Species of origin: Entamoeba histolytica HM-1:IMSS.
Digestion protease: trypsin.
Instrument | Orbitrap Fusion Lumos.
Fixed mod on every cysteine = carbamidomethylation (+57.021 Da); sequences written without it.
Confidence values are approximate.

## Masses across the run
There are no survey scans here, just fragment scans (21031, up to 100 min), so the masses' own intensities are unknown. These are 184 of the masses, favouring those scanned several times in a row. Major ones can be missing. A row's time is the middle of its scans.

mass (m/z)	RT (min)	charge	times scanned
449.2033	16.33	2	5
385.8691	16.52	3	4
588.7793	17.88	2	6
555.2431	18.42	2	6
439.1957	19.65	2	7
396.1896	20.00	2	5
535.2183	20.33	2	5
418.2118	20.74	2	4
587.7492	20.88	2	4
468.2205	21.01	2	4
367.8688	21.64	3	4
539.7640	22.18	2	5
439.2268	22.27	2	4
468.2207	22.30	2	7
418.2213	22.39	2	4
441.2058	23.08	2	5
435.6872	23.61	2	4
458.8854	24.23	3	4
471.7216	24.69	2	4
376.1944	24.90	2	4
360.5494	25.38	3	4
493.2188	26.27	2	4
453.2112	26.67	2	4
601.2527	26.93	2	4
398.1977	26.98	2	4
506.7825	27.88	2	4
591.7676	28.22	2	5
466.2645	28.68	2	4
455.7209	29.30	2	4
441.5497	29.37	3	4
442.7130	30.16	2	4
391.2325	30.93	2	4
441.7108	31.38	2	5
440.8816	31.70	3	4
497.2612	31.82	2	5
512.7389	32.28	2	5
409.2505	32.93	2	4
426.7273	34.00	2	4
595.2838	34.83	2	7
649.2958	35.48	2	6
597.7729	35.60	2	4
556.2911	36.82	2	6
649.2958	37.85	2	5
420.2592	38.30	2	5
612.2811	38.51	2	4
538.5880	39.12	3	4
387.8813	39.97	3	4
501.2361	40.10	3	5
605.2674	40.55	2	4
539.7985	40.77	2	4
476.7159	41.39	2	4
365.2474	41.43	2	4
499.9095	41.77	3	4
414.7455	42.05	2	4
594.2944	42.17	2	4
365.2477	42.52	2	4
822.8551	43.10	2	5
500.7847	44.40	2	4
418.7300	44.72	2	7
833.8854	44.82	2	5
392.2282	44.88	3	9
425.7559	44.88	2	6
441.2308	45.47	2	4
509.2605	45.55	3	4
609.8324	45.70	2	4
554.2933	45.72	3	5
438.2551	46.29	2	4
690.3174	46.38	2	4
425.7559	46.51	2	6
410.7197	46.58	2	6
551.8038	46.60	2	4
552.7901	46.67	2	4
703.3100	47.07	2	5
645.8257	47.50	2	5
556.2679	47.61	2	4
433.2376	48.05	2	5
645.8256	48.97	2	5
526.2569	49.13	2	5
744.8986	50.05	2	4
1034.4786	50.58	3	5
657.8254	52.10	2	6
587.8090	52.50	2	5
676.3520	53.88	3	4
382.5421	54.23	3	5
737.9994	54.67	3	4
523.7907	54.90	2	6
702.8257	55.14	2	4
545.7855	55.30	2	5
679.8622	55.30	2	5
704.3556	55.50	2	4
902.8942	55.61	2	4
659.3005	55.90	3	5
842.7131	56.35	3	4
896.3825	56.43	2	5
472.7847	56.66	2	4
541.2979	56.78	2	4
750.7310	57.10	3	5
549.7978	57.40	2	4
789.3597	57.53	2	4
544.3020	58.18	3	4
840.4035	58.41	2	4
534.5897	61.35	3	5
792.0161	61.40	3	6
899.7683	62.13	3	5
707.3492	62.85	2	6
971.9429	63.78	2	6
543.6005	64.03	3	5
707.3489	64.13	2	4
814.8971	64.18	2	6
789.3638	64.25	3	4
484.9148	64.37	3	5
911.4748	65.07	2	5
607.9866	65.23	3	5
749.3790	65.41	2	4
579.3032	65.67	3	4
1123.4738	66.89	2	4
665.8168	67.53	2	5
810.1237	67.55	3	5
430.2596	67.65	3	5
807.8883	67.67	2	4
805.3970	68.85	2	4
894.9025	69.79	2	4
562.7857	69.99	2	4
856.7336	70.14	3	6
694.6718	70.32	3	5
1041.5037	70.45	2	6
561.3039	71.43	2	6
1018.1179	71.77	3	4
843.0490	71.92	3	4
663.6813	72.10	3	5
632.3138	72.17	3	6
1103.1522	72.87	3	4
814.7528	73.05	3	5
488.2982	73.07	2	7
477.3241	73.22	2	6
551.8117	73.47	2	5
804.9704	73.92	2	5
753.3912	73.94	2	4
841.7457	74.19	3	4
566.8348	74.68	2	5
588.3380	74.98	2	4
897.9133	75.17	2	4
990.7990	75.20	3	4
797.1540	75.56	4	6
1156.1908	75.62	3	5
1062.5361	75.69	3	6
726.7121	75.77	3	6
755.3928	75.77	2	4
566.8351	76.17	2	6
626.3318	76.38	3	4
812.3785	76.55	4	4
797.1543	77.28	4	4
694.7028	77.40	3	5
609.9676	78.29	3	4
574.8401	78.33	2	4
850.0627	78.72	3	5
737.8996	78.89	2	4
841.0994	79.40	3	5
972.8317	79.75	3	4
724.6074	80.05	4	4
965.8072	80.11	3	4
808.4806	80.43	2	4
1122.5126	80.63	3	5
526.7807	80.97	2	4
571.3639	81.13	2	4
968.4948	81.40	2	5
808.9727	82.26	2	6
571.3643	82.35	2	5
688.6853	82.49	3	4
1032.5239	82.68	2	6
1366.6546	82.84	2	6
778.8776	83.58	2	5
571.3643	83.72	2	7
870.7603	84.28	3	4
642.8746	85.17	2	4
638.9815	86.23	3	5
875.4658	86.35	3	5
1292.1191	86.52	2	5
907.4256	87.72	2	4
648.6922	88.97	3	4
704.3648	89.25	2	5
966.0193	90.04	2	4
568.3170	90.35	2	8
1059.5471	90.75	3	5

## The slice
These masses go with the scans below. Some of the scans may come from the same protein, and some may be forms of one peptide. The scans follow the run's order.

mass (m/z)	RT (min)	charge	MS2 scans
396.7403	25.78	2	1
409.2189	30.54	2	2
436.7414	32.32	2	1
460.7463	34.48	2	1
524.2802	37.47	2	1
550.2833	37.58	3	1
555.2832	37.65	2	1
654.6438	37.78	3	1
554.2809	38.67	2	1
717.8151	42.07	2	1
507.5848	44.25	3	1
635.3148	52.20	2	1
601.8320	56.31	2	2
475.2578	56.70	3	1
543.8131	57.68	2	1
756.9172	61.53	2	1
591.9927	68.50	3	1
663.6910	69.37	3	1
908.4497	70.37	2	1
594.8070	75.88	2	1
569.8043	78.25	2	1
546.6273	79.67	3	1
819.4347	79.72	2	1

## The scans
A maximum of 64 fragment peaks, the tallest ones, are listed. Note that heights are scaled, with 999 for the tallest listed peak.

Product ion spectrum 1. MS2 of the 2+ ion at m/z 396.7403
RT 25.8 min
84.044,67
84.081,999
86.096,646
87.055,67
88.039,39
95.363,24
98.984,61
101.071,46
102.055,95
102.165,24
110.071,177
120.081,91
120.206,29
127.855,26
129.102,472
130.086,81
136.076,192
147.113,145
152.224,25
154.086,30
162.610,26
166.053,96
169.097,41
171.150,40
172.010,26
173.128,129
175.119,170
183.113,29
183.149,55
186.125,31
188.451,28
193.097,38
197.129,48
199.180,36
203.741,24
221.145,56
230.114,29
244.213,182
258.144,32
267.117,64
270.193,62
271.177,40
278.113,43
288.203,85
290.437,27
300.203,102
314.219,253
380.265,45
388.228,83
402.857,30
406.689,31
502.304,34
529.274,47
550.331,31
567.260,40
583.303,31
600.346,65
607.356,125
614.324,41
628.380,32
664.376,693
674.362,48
Putative peptide: KGGYVLR 95%
From: transketolase (EHI_002160, C4M818)
Annotated peaks: {"84.081": "Imm-K-NH3", "86.096": "Imm-L/I", "136.076": "Imm-Y", "169.097": "b2-NH3", "175.119": "y1", "186.125": "b2", "270.193": "y2-H2O", "271.177": "y2-NH3", "278.113": "internal-GGY", "288.203": "y2", "388.228": "precursor-NH3^2", "550.331": "y4", "600.346": "b6-H2O", "607.356": "y5", "664.376": "y6"}

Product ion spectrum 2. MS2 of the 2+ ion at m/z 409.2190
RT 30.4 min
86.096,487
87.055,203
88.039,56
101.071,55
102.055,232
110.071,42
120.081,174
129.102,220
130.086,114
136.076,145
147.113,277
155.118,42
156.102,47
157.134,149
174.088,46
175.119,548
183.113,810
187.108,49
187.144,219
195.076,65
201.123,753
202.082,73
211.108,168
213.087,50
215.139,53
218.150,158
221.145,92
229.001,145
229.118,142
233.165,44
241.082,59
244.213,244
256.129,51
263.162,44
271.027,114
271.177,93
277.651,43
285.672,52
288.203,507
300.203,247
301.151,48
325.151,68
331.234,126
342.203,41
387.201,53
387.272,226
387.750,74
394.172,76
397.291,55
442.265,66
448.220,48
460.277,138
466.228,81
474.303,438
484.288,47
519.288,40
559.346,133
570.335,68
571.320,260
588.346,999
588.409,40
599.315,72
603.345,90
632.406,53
Putative peptide: EEVELAK 90%
From: transketolase (EHI_002160, C4M818)
Annotated peaks: {"86.096": "Imm-L/I", "102.055": "a1", "129.102": "y1-H2O", "130.086": "y1-NH3", "147.113": "y1", "201.123": "y2-NH3", "218.150": "y2", "241.082": "b2-H2O", "331.234": "y3", "342.203": "internal-VEL", "442.265": "y4-H2O", "460.277": "y4", "559.346": "y5"}

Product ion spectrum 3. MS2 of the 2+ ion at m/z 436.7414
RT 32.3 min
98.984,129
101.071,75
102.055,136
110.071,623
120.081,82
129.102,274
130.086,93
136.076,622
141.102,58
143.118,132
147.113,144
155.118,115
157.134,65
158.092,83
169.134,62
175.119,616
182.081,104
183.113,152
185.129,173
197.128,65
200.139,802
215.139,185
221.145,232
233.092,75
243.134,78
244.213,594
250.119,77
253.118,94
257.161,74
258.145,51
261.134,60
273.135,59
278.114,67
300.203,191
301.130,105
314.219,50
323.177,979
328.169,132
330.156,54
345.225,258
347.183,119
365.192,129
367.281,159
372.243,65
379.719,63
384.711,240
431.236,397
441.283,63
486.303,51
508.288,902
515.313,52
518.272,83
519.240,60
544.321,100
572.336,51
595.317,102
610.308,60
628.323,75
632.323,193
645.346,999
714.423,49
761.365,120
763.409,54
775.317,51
Putative peptide: NIHYGIR 99%
From: transketolase (EHI_002160, C4M818)
Annotated peaks: {"110.071": "Imm-H", "136.076": "Imm-Y", "158.092": "y1-NH3", "175.119": "y1", "200.139": "a2", "273.135": "internal-HY-CO", "301.130": "internal-HY", "323.177": "y5^2", "345.225": "y3", "347.183": "b3-H2O", "365.192": "b3", "379.719": "y6^2", "508.288": "y4", "628.323": "y5-NH3", "645.346": "y5"}

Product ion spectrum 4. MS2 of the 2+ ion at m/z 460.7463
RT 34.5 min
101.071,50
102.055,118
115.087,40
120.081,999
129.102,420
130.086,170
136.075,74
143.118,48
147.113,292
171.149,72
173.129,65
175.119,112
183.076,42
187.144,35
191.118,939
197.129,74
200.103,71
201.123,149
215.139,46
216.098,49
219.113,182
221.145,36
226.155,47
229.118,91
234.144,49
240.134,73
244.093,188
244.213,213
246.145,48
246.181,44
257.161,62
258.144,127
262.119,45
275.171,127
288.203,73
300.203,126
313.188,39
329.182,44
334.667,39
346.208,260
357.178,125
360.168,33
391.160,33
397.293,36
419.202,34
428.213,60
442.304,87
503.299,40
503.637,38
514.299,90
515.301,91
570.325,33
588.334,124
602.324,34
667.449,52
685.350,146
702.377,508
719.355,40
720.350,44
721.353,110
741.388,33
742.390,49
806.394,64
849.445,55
Putative peptide: AFNEIAQK 99%
From: transketolase (EHI_002160, C4M818)
Annotated peaks: {"101.071": "Imm-Q", "102.055": "Imm-E", "120.081": "Imm-F", "129.102": "y1-H2O", "130.086": "y1-NH3", "147.113": "y1", "191.118": "a2", "200.103": "internal-AQ", "216.098": "internal-NE-CO", "219.113": "b2", "244.093": "internal-NE", "257.161": "y2-H2O", "258.144": "y2-NH3", "262.119": "internal-FN", "275.171": "y2", "313.188": "internal-IAQ", "329.182": "y3-NH3", "346.208": "y3", "357.178": "internal-NEI", "391.160": "internal-FNE", "428.213": "internal-NEIA", "570.325": "y5-H2O", "588.334": "y5", "685.350": "y6-NH3", "702.377": "y6", "849.445": "y7"}

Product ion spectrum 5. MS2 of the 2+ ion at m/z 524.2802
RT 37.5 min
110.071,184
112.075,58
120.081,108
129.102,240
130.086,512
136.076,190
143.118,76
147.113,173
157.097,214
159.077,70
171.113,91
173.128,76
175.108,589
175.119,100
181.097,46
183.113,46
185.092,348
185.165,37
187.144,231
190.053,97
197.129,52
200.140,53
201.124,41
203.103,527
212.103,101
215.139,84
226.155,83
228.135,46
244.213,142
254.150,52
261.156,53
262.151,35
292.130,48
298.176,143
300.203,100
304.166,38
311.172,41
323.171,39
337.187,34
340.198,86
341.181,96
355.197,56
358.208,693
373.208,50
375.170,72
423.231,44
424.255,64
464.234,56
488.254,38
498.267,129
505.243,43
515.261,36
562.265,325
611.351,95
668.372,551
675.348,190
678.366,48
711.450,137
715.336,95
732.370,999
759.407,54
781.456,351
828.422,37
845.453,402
Putative peptide: TTIGLGM(ox)PNK 99%
From: transketolase (EHI_002160, C4M818)
Annotated peaks: {"129.102": "y1-H2O", "130.086": "y1-NH3", "143.118": "internal-IG-CO", "147.113": "y1", "171.113": "internal-IG", "175.108": "a2", "185.092": "b2-H2O", "187.144": "internal-TI-CO", "197.129": "internal-TI-H2O", "203.103": "b2", "212.103": "internal-PN", "215.139": "internal-TI", "228.135": "internal-GLG", "261.156": "y2", "298.176": "b3-H2O", "340.198": "y3-H2O", "341.181": "y3-NH3", "355.197": "b4-H2O", "358.208": "y3", "373.208": "b4", "375.170": "internal-GLGM(ox)", "423.231": "y8^2", "498.267": "y5-CH4SO", "505.243": "y4", "562.265": "y5", "611.351": "y6-CH4SO", "668.372": "y7-CH4SO", "675.348": "y6", "732.370": "y7", "781.456": "y8-CH4SO", "828.422": "y8-NH3", "845.453": "y8"}

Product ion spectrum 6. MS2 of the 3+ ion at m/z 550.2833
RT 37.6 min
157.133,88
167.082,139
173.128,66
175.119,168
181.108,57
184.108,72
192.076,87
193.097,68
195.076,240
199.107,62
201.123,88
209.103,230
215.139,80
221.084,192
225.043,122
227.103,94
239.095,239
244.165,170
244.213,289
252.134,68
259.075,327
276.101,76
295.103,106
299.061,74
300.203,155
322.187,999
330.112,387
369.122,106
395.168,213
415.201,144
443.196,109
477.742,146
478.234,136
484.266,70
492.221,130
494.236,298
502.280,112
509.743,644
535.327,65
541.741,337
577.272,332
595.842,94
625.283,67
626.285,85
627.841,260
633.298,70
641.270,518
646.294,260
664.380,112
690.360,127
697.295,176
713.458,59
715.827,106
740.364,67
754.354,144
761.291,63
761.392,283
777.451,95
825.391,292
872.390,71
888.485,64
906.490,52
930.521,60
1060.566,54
Putative peptide: AHGEPPGPELELM(ox)KK 99%
From: transketolase (EHI_002160, C4M818)
Annotated peaks: {"181.108": "a2", "209.103": "b2", "395.168": "b4", "492.221": "b5", "502.280": "y8^2", "535.327": "y4", "595.842": "y11-CH4SO^2", "627.841": "y11^2", "646.294": "b7", "713.458": "y6-CH4SO", "777.451": "y6", "872.390": "b9", "888.485": "y7-H2O", "906.490": "y7", "1060.566": "y9"}
Probably co-isolated: QM(ox)AIM(ox)GDFR/2 at m/z 550.75, with y1 175.119, b2 276.101, y2 322.187, y4 494.236, y5 641.270, y6 754.354, y7 825.391

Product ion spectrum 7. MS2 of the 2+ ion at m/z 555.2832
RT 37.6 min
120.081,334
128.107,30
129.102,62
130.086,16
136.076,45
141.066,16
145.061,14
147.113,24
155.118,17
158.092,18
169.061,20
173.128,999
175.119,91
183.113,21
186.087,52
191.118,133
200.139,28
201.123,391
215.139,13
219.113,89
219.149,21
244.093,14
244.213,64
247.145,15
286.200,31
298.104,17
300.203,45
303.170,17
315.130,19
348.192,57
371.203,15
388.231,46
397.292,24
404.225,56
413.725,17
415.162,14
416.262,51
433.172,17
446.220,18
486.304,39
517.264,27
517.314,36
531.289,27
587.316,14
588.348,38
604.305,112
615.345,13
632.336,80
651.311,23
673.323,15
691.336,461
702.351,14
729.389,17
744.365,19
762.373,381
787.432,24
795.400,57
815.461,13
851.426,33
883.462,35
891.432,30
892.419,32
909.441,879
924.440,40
Putative peptide: TVFASSENVR 99%
From: transketolase (EHI_002160, C4M818)
Annotated peaks: {"120.081": "Imm-F", "158.092": "y1-NH3", "173.128": "a2", "175.119": "y1", "183.113": "b2-H2O", "191.118": "internal-FA-CO", "201.123": "b2", "219.113": "internal-FA", "219.149": "internal-VF-CO", "244.093": "internal-EN", "247.145": "internal-VF", "348.192": "b3", "371.203": "y3-NH3", "388.231": "y3", "446.220": "y8-H2O^2", "604.305": "y5", "673.323": "y6-H2O", "691.336": "y6", "744.365": "y7-H2O", "762.373": "y7", "891.432": "y8-H2O", "892.419": "y8-NH3", "909.441": "y8"}

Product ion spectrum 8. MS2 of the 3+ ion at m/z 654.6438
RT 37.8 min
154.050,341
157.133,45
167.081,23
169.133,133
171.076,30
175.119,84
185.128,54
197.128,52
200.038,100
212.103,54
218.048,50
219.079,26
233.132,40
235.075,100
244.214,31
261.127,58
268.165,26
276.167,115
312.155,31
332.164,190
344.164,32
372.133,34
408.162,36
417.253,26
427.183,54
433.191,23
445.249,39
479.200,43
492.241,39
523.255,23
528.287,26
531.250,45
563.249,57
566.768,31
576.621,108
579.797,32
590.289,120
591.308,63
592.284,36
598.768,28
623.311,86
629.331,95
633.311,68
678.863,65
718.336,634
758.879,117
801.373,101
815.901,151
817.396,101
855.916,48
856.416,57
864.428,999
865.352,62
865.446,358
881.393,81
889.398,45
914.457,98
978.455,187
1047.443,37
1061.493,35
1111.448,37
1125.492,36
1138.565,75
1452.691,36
Putative peptide: SM(ox)PNCVVIRPSDANETR 99%
From: transketolase (EHI_002160, C4M818)
Annotated peaks: {"171.076": "b2-CH4SO", "175.119": "y1", "235.075": "b2", "276.167": "y2", "372.133": "internal-PNC", "523.255": "y9^2", "576.621": "y15^3", "579.797": "y10^2", "590.289": "y5", "629.331": "y11^2", "633.311": "precursor-CH4SO^3", "678.863": "y12^2", "758.879": "y13^2", "815.901": "y14^2", "855.916": "y15-NH3^2", "856.416": "y15-NH3^2+i", "864.428": "y15^2", "889.398": "y8"}
Probably co-isolated: LAM(ox)IM(ox)PETSER/2 at m/z 655.31, with b2 185.128, b3 332.164, b4 445.249, y4 492.241, b5 592.284, y6 718.336, y8 978.455, y9 1125.492

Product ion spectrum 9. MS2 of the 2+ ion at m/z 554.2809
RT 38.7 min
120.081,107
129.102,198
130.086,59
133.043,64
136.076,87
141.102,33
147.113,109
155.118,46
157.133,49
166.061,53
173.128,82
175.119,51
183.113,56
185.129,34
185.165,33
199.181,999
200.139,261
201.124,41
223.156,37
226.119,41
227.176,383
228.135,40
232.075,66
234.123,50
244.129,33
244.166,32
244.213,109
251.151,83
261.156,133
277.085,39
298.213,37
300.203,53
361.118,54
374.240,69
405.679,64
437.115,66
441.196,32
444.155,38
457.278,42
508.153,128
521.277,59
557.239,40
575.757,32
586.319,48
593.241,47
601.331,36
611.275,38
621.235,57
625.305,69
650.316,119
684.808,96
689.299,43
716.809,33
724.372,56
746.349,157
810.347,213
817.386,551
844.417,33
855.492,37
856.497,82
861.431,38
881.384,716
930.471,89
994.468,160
Putative peptide: LLACEM(ox)INK 99%
From: transketolase (EHI_002160, C4M818)
Annotated peaks: {"129.102": "y1-H2O", "130.086": "y1-NH3", "133.043": "Imm-C(cam)", "147.113": "y1", "157.133": "internal-LA-CO", "185.129": "internal-LA", "199.181": "a2", "200.139": "internal-IN-CO", "227.176": "b2", "228.135": "internal-IN", "232.075": "internal-AC", "244.129": "y2-NH3", "261.156": "y2", "277.085": "internal-EM(ox)", "298.213": "b3", "361.118": "internal-ACE", "374.240": "y3", "405.679": "y6^2", "437.115": "internal-CEM(ox)", "441.196": "y7^2", "457.278": "y4-CH4SO", "508.153": "internal-ACEM(ox)", "521.277": "y4", "586.319": "y5-CH4SO", "650.316": "y5", "746.349": "y6-CH4SO", "810.347": "y6", "817.386": "y7-CH4SO", "881.384": "y7", "930.471": "y8-CH4SO", "994.468": "y8"}

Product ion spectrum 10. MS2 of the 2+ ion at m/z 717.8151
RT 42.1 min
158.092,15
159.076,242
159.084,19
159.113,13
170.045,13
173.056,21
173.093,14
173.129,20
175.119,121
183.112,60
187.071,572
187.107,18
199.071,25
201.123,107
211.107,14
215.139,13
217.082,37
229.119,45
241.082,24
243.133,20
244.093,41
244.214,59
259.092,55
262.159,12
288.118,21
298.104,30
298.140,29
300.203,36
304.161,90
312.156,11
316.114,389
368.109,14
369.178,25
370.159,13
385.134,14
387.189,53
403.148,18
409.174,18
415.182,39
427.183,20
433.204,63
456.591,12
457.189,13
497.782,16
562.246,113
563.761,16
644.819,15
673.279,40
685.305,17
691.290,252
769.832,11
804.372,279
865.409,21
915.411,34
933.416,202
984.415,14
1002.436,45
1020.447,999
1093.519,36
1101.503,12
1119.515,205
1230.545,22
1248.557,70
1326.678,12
Putative peptide: GEEVSEIEEEER 99%
From: SPRY domain-containing protein (EHI_166970, C4LY99)
Annotated peaks: {"158.092": "y1-NH3", "159.076": "a2", "159.113": "internal-VS-CO", "175.119": "y1", "187.071": "b2", "187.107": "internal-VS", "199.071": "internal-SE-H2O", "201.123": "internal-EV-CO", "211.107": "internal-EV-H2O", "215.139": "internal-EI-CO", "217.082": "internal-SE", "229.119": "internal-EV", "241.082": "internal-EE-H2O", "243.133": "internal-EI", "259.092": "internal-EE", "288.118": "a3", "298.104": "b3-H2O", "304.161": "y2", "316.114": "b3", "387.189": "a4", "415.182": "b4", "433.204": "y3", "562.246": "y4", "673.279": "y5-H2O", "691.290": "y5", "804.372": "y6", "915.411": "y7-H2O", "933.416": "y7", "984.415": "b9-H2O", "1020.447": "y8", "1101.503": "y9-H2O", "1119.515": "y9", "1230.545": "y10-H2O", "1248.557": "y10"}

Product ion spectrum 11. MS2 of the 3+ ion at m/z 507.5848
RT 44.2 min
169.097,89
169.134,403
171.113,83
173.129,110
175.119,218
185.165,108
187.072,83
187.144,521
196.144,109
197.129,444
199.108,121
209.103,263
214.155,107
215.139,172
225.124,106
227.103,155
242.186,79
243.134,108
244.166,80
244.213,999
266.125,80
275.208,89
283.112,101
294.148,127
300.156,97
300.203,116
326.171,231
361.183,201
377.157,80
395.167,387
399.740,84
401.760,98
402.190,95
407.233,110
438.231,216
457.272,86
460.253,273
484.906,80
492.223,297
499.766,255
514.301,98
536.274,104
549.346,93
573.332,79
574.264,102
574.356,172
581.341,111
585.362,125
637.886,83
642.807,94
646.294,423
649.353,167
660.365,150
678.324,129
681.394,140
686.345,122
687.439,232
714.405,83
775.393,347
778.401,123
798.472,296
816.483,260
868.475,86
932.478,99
Relative to scan 6, this peptide measures about 128.10 Da lighter. The peaks in common include that scan's b2, b4, b5 and b7. Moved by the same mass, divided by the ion's charge: that scan's y4 to 407.233 (y3 here), y6 to 649.353 (y5 here), y7 to 778.401 (y6 here), y8^2 to 438.231 (y7^2 here), y9 to 932.478 (y8 here).
Putative peptide: AHGEPPGPELELM(ox)K 99%
From: transketolase (EHI_002160, C4M818)
Annotated peaks: {"209.103": "b2", "266.125": "b3", "294.148": "y2", "377.157": "b4-H2O", "395.167": "b4", "407.233": "y3", "438.231": "y7^2", "492.223": "b5", "536.274": "y4", "585.362": "y5-CH4SO", "646.294": "b7", "649.353": "y5", "714.405": "y6-CH4SO", "778.401": "y6", "868.475": "y8-CH4SO", "932.478": "y8"}

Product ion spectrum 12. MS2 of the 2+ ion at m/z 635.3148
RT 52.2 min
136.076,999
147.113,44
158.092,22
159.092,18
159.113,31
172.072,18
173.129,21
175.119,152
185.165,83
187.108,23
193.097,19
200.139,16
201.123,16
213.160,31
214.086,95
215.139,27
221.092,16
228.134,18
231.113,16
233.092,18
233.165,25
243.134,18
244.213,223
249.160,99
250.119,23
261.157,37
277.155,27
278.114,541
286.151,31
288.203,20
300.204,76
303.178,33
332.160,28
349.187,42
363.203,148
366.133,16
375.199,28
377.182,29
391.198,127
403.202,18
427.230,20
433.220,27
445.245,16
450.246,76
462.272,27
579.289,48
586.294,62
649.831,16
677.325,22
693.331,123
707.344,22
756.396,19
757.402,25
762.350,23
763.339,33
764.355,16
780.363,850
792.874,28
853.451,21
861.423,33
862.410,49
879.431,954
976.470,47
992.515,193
Putative peptide: GGYIVSNEFQR 99%
From: SPRY domain-containing protein (EHI_166970, C4LY99)
Annotated peaks: {"136.076": "Imm-Y", "158.092": "y1-NH3", "159.113": "internal-VS-CO", "175.119": "y1", "185.165": "internal-IV-CO", "187.108": "internal-VS", "193.097": "internal-GY-CO", "213.160": "internal-IV", "221.092": "internal-GY", "249.160": "internal-YI-CO", "250.119": "a3", "277.155": "internal-YI", "278.114": "b3", "286.151": "y2-NH3", "303.178": "y2", "363.203": "a4", "391.198": "b4", "433.220": "y3-NH3", "450.246": "y3", "579.289": "y4", "693.331": "y5", "762.350": "y6-H2O", "763.339": "y6-NH3", "780.363": "y6", "861.423": "y7-H2O", "862.410": "y7-NH3", "879.431": "y7", "992.515": "y8"}

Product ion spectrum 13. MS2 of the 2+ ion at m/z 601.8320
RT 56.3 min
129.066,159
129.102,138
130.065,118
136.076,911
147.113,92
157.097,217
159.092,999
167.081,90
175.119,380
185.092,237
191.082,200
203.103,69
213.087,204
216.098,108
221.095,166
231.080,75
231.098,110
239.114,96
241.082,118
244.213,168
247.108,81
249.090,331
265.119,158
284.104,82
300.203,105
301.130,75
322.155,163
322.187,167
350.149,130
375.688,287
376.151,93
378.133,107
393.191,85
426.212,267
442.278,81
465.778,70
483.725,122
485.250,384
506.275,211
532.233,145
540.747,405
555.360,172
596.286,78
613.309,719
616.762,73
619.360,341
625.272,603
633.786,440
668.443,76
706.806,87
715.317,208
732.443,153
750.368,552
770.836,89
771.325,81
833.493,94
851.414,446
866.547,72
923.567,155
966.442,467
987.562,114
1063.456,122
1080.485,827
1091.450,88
Putative peptide: TNGPTLLIM(ox)AR 90%
From: transketolase (EHI_002160, C4M818)
Annotated peaks: {"175.119": "y1", "216.098": "b2", "393.191": "y3", "442.278": "y4-CH4SO", "465.778": "y8^2", "506.275": "y4", "555.360": "y5-CH4SO", "619.360": "y5", "668.443": "y6-CH4SO", "732.443": "y6", "833.493": "y7", "866.547": "y8-CH4SO", "923.567": "y9-CH4SO", "987.562": "y9"}

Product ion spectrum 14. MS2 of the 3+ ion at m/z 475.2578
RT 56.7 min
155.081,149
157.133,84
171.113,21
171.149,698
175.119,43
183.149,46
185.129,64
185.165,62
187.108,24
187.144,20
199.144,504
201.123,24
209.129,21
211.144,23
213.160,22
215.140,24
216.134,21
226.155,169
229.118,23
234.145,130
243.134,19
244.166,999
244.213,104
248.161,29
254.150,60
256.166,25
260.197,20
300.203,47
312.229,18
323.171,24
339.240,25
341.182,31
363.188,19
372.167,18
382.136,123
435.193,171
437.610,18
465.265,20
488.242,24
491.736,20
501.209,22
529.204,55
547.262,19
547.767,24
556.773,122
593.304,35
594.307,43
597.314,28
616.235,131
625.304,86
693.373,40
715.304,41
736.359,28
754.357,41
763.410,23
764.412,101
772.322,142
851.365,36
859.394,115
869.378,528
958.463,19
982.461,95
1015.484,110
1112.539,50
Putative peptide: VVLPGVSFHEDPK 99%
From: transketolase (EHI_002160, C4M818)
Annotated peaks: {"155.081": "internal-PG", "171.149": "a2", "183.149": "internal-LP-CO", "185.165": "internal-VL-CO", "187.108": "internal-VS", "199.144": "b2", "211.144": "internal-LP", "213.160": "internal-VL", "226.155": "y2-H2O", "244.166": "y2", "254.150": "internal-PGV", "312.229": "b3", "341.182": "y3-H2O", "372.167": "internal-SFH", "382.136": "internal-HED", "501.209": "internal-SFHE", "529.204": "internal-FHED", "547.767": "y10-H2O^2", "556.773": "y10^2", "754.357": "y6-H2O", "859.394": "y7", "958.463": "y8", "1015.484": "y9", "1112.539": "y10"}

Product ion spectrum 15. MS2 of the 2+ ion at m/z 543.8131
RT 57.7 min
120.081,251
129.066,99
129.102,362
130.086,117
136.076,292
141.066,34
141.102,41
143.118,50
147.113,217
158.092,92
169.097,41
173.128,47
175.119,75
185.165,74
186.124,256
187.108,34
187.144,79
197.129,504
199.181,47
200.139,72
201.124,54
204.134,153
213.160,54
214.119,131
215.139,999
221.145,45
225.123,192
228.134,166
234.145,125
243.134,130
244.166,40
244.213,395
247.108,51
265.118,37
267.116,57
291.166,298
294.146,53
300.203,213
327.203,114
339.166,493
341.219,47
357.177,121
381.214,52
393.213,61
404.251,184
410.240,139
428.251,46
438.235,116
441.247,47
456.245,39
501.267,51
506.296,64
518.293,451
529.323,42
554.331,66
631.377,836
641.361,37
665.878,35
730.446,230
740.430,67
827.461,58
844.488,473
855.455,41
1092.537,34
Putative peptide: EINVINLSGK 99%
From: SPRY domain-containing protein (EHI_166970, C4LY99)
Annotated peaks: {"129.102": "y1-H2O", "130.086": "y1-NH3", "147.113": "y1", "173.128": "internal-LS-CO", "185.165": "internal-VI-CO", "186.124": "y2-H2O", "187.108": "y2-NH3", "200.139": "internal-IN-CO", "201.124": "internal-LS", "204.134": "y2", "213.160": "internal-VI", "214.119": "internal-NV", "215.139": "a2", "225.123": "b2-H2O", "228.134": "internal-IN", "243.134": "b2", "291.166": "y3", "327.203": "internal-INV", "339.166": "b3-H2O", "341.219": "internal-INL", "357.177": "b3", "404.251": "y4", "428.251": "a4", "438.235": "b4-H2O", "441.247": "internal-NVIN", "456.245": "b4", "501.267": "y5-NH3", "518.293": "y5", "631.377": "y6", "730.446": "y7", "827.461": "y8-NH3", "844.488": "y8"}

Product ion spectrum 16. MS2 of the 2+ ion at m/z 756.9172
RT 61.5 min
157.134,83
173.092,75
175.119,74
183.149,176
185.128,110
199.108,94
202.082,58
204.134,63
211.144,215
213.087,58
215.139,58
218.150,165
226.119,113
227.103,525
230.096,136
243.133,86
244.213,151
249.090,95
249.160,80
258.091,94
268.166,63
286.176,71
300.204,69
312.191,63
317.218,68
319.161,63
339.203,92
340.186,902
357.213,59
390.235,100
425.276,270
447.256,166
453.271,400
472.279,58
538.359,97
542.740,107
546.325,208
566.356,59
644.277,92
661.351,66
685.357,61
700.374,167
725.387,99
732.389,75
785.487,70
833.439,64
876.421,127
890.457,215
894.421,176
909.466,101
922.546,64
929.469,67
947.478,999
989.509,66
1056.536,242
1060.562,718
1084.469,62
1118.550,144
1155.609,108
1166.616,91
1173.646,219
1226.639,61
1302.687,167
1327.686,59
Putative peptide: LPEIIGGTADVGGSVK 99%
From: transketolase (EHI_002160, C4M818)
Annotated peaks: {"173.092": "internal-TA", "183.149": "a2", "199.108": "internal-PE-CO", "202.082": "internal-GGS", "211.144": "b2", "215.139": "internal-EI-CO", "227.103": "internal-PE", "243.133": "internal-EI", "312.191": "a3", "340.186": "b3", "390.235": "y4", "425.276": "a4", "447.256": "y5", "453.271": "b4", "538.359": "a5", "546.325": "y6", "566.356": "b5", "661.351": "y7", "700.374": "y15^2", "732.389": "y8", "833.439": "y9", "890.457": "y10", "929.469": "y11-H2O", "947.478": "y11", "1060.562": "y12", "1173.646": "y13", "1302.687": "y14"}

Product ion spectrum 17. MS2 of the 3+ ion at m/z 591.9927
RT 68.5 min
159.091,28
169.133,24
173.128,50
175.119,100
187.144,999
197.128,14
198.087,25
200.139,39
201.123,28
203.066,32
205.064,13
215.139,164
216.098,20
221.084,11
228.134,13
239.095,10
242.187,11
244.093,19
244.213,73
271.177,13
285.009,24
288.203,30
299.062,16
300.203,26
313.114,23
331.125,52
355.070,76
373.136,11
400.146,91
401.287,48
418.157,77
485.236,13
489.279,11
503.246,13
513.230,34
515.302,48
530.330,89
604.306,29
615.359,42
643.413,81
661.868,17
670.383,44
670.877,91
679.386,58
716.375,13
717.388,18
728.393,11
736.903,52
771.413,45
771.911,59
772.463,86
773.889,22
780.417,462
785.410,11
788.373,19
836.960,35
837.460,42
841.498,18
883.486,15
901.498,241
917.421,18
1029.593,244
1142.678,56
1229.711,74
Putative peptide: TLSDQSIKEEIEILR 99%
From: SPRY domain-containing protein (EHI_166970, C4LY99)
Annotated peaks: {"173.128": "internal-LS-CO", "175.119": "y1", "187.144": "a2", "197.128": "b2-H2O", "198.087": "internal-QS-H2O", "201.123": "internal-LS", "203.066": "internal-SD", "215.139": "b2", "216.098": "internal-QS", "242.187": "internal-IK", "244.093": "internal-DQ", "271.177": "y2-NH3", "288.203": "y2", "313.114": "internal-SDQ-H2O", "331.125": "internal-SDQ", "401.287": "y3", "418.157": "internal-SDQS", "515.302": "y8^2", "530.330": "y4", "615.359": "y10^2", "643.413": "y5", "670.383": "y11-H2O^2", "670.877": "y11-NH3^2", "679.386": "y11^2", "728.393": "y12-NH3^2", "736.903": "y12^2", "771.413": "y13-H2O^2", "771.911": "y13-NH3^2", "772.463": "y6", "780.417": "y13^2", "836.960": "y14^2", "837.460": "y14^2+i", "883.486": "y7-H2O", "901.498": "y7", "1029.593": "y8", "1142.678": "y9", "1229.711": "y10"}

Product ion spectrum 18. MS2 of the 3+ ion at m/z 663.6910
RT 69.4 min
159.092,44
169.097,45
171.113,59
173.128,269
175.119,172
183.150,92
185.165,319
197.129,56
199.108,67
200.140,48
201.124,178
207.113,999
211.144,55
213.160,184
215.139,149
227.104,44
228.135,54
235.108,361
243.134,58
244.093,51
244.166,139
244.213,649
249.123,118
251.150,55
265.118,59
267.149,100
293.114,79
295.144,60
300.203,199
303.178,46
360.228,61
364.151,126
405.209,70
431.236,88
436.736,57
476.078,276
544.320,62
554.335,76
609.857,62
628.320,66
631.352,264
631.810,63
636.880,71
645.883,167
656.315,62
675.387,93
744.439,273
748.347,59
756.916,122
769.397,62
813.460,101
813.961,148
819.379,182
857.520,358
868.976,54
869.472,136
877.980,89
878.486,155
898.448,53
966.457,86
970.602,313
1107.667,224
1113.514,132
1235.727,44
Putative peptide: AYELYNQHLLLSLQQR 99%
From: SPRY domain-containing protein (EHI_166970, C4LY99)
Annotated peaks: {"173.128": "internal-LS-CO", "175.119": "y1", "201.124": "internal-LS", "207.113": "a2", "215.139": "internal-EL-CO", "235.108": "b2", "243.134": "internal-EL", "251.150": "internal-HL", "265.118": "internal-YE-CO", "293.114": "internal-YE", "303.178": "y2", "364.151": "b3", "431.236": "y3", "544.320": "y4", "554.335": "y9^2", "609.857": "y10-NH3^2", "631.352": "y5", "675.387": "y11^2", "744.439": "y6", "756.916": "y12^2", "813.460": "y13^2", "813.961": "y13^2+i", "857.520": "y7", "868.976": "y14-H2O^2", "869.472": "y14-NH3^2", "877.980": "y14^2", "878.486": "y14^2+i", "970.602": "y8", "1107.667": "y9", "1235.727": "y10"}

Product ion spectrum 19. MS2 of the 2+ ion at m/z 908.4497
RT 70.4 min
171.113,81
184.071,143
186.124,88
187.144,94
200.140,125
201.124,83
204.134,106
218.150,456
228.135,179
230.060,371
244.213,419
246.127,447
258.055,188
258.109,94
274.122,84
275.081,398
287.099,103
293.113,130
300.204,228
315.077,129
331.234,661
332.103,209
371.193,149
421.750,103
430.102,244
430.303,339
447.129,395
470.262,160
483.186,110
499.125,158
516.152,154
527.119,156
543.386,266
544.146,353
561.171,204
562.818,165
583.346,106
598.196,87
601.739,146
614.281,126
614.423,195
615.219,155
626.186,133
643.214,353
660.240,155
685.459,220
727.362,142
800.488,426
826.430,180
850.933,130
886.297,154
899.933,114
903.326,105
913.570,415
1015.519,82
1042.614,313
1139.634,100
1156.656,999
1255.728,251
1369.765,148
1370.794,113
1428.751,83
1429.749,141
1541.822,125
Putative peptide: CNGDNVNEIDAALVLAK 99%
From: transketolase (EHI_002160, C4M818)
Annotated peaks: {"200.140": "y2-H2O", "201.124": "y2-NH3", "218.150": "y2", "258.055": "b2-NH3", "258.109": "internal-DAA", "275.081": "b2", "287.099": "internal-NGD", "315.077": "b3-NH3", "331.234": "y3", "332.103": "b3", "371.193": "internal-IDAA", "430.102": "b4-NH3", "430.303": "y4", "447.129": "b4", "543.386": "y5", "544.146": "b5-NH3", "561.171": "b5", "614.423": "y6", "643.214": "b6-NH3", "660.240": "b6", "685.459": "y7", "800.488": "y8", "886.297": "b8-NH3", "899.933": "precursor-NH3^2", "903.326": "b8", "913.570": "y9", "1042.614": "y10", "1139.634": "y11-NH3", "1156.656": "y11", "1255.728": "y12", "1369.765": "y13", "1541.822": "y15"}

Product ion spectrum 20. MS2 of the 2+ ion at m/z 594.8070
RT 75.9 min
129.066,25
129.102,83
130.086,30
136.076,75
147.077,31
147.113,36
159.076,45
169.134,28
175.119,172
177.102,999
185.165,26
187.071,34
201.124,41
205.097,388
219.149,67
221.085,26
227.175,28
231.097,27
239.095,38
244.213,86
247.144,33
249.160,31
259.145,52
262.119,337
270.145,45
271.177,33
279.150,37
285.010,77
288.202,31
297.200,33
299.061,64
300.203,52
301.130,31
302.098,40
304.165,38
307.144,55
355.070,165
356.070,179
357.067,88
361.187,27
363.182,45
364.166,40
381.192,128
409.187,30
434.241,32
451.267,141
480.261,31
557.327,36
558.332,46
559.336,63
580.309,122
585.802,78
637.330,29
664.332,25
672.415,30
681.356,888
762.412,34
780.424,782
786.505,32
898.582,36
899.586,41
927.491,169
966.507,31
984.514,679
Putative peptide: GFGFVTEYLR 99%
From: SPRY domain-containing protein (EHI_166970, C4LY99)
Annotated peaks: {"136.076": "Imm-Y", "175.119": "y1", "177.102": "a2", "201.124": "internal-VT", "205.097": "b2", "219.149": "internal-FV-CO", "231.097": "internal-TE", "247.144": "internal-FV", "262.119": "b3", "271.177": "y2-NH3", "288.202": "y2", "304.165": "internal-GFV", "381.192": "a4", "409.187": "b4", "434.241": "y3-NH3", "451.267": "y3", "580.309": "y4", "585.802": "precursor-H2O^2", "664.332": "y5-NH3", "681.356": "y5", "762.412": "y6-H2O", "780.424": "y6", "927.491": "y7", "966.507": "y8-H2O", "984.514": "y8"}

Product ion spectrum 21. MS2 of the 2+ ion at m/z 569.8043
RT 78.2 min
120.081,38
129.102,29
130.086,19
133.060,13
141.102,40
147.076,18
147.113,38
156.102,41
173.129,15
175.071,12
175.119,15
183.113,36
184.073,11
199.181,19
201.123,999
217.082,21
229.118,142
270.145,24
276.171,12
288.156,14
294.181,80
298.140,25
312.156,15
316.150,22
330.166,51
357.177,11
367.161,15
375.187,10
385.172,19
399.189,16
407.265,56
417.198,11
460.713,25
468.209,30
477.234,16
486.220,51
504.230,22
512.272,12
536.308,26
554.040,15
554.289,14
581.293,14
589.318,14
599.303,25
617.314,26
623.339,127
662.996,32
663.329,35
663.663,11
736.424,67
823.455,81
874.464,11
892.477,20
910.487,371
Putative peptide: DISSISELFK 99%
From: transketolase (EHI_002160, C4M818)
Annotated peaks: {"120.081": "Imm-F", "129.102": "y1-H2O", "130.086": "y1-NH3", "147.076": "internal-SS-CO", "147.113": "y1", "175.071": "internal-SS", "201.123": "a2", "217.082": "internal-SE", "229.118": "b2", "276.171": "y2-H2O", "288.156": "a3", "294.181": "y2", "298.140": "b3-H2O", "312.156": "internal-ISE-H2O", "316.150": "b3", "330.166": "internal-ISE", "375.187": "internal-SSIS", "385.172": "b4-H2O", "407.265": "y3", "417.198": "internal-SISE", "477.234": "internal-SELF", "536.308": "y4", "623.339": "y5", "736.424": "y6", "823.455": "y7", "892.477": "y8-H2O", "910.487": "y8"}

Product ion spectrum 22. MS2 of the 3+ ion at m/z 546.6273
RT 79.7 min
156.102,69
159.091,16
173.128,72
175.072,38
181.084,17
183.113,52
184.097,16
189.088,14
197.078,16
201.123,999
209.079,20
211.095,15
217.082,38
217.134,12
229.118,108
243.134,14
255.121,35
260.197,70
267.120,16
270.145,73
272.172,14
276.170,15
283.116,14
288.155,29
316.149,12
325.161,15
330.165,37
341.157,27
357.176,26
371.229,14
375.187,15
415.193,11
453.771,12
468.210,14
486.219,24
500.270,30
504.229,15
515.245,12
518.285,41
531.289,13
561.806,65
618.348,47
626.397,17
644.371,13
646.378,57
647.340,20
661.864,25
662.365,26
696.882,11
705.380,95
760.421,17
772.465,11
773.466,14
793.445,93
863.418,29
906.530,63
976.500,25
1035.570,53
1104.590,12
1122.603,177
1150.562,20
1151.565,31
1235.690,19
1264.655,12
Compared with scan 21, this peptide measures about 499.27 Da heavier. Recurring here: that scan's b2 and b3. Shifted by that mass: scan 21's y1 to 646.378 (y5 here), y2 to 793.445 (y6 here), y3 to 906.530 (y7 here), y4 to 1035.570 (y8 here), y5 to 1122.603 (y9 here).
Putative peptide: DISSISELFKEEIK 99%
From: transketolase (EHI_002160, C4M818)
Annotated peaks: {"175.072": "internal-SS", "189.088": "internal-SE-CO", "201.123": "a2", "217.082": "internal-SE", "229.118": "b2", "243.134": "internal-EL", "260.197": "y2", "276.170": "internal-FK", "288.155": "a3", "316.149": "b3", "330.165": "internal-ISE", "371.229": "y3-H2O", "375.187": "internal-SSIS", "453.771": "y7^2", "500.270": "y4-H2O", "518.285": "y4", "561.806": "y9^2", "618.348": "y10^2", "646.378": "y5", "661.864": "y11^2", "662.365": "y11^2+i", "705.380": "y12^2", "793.445": "y6", "906.530": "y7", "1035.570": "y8", "1104.590": "y9-H2O", "1122.603": "y9", "1235.690": "y10"}

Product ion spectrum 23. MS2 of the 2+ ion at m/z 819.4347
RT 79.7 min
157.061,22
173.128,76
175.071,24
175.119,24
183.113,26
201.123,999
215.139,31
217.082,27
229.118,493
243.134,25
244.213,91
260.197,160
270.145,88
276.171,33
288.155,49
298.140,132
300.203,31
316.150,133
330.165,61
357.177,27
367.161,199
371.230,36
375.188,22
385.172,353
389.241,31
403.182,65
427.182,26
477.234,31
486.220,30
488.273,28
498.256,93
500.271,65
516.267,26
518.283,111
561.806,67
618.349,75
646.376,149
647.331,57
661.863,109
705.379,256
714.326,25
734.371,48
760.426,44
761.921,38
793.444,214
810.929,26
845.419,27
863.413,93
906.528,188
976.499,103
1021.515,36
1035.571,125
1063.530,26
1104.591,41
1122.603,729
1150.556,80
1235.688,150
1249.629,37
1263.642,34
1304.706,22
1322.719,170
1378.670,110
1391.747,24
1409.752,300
The same neutral mass as scan 22, at another charge and at about the same time. Shared peaks include that scan's y7, y8, y9, y9^2, y10, y10^2, y11^2 and y12^2.
Putative peptide: DISSISELFKEEIK 99%
From: transketolase (EHI_002160, C4M818)
Annotated peaks: {"157.061": "internal-SS-H2O", "175.071": "internal-SS", "201.123": "a2", "215.139": "internal-EL-CO", "217.082": "internal-SE", "229.118": "b2", "243.134": "internal-EL", "260.197": "y2", "276.171": "internal-FK", "288.155": "a3", "298.140": "b3-H2O", "316.150": "b3", "330.165": "internal-ISE", "371.230": "y3-H2O", "375.188": "a4", "385.172": "b4-H2O", "389.241": "y3", "403.182": "b4", "477.234": "internal-SELF", "488.273": "a5", "498.256": "b5-H2O", "500.271": "y4-H2O", "516.267": "b5", "518.283": "y4", "561.806": "y9^2", "618.349": "y10^2", "646.376": "y5", "661.863": "y11^2", "705.379": "y12^2", "714.326": "b7-H2O", "761.921": "y13^2", "793.444": "y6", "810.929": "precursor-NH3^2", "845.419": "b8", "906.528": "y7", "1035.571": "y8", "1104.591": "y9-H2O", "1122.603": "y9", "1235.688": "y10", "1249.629": "b11", "1304.706": "y11-H2O", "1322.719": "y11", "1378.670": "b12", "1391.747": "y12-H2O", "1409.752": "y12"}

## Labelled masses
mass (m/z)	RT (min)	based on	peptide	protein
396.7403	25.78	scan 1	KGGYVLR	transketolase (C4M818)
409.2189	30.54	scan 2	EEVELAK	transketolase (C4M818)
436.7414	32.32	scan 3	NIHYGIR	transketolase (C4M818)
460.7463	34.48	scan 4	AFNEIAQK	transketolase (C4M818)
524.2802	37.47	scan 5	TTIGLGM(ox)PNK	transketolase (C4M818)
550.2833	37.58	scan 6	AHGEPPGPELELM(ox)KK	transketolase (C4M818)
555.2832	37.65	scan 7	TVFASSENVR	transketolase (C4M818)
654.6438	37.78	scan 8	SM(ox)PNCVVIRPSDANETR	transketolase (C4M818)
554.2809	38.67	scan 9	LLACEM(ox)INK	transketolase (C4M818)
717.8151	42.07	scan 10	GEEVSEIEEEER	SPRY domain-containing protein (C4LY99)
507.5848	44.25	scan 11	AHGEPPGPELELM(ox)K	transketolase (C4M818)
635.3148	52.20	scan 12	GGYIVSNEFQR	SPRY domain-containing protein (C4LY99)
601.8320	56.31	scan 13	TNGPTLLIM(ox)AR	transketolase (C4M818)
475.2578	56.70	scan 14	VVLPGVSFHEDPK	transketolase (C4M818)
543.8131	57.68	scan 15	EINVINLSGK	SPRY domain-containing protein (C4LY99)
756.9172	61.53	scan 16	LPEIIGGTADVGGSVK	transketolase (C4M818)
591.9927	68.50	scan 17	TLSDQSIKEEIEILR	SPRY domain-containing protein (C4LY99)
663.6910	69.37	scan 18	AYELYNQHLLLSLQQR	SPRY domain-containing protein (C4LY99)
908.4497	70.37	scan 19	CNGDNVNEIDAALVLAK	transketolase (C4M818)
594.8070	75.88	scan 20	GFGFVTEYLR	SPRY domain-containing protein (C4LY99)
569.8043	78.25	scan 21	DISSISELFK	transketolase (C4M818)
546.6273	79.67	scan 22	DISSISELFKEEIK	transketolase (C4M818)
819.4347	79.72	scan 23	DISSISELFKEEIK	transketolase (C4M818)

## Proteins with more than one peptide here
- Scans 1, 2, 3, 4, 5, 6, 7, 8, 9, 11, 13, 14, 16, 19, 21, 22 and 23: 16 peptides of transketolase (EHI_002160, C4M818). These scans cover residues 13-21, 215-231, 243-252, 258-272, 314-320, 329-342, 357-393, 396-402, 476-492, 502-512 and 521-537 of its 661 residues.
- Scans 10, 12, 15, 17, 18 and 20: 6 peptides of SPRY domain-containing protein (EHI_166970, C4LY99). These scans cover residues 52-82, 122-153 and 260-270 of its 337 residues.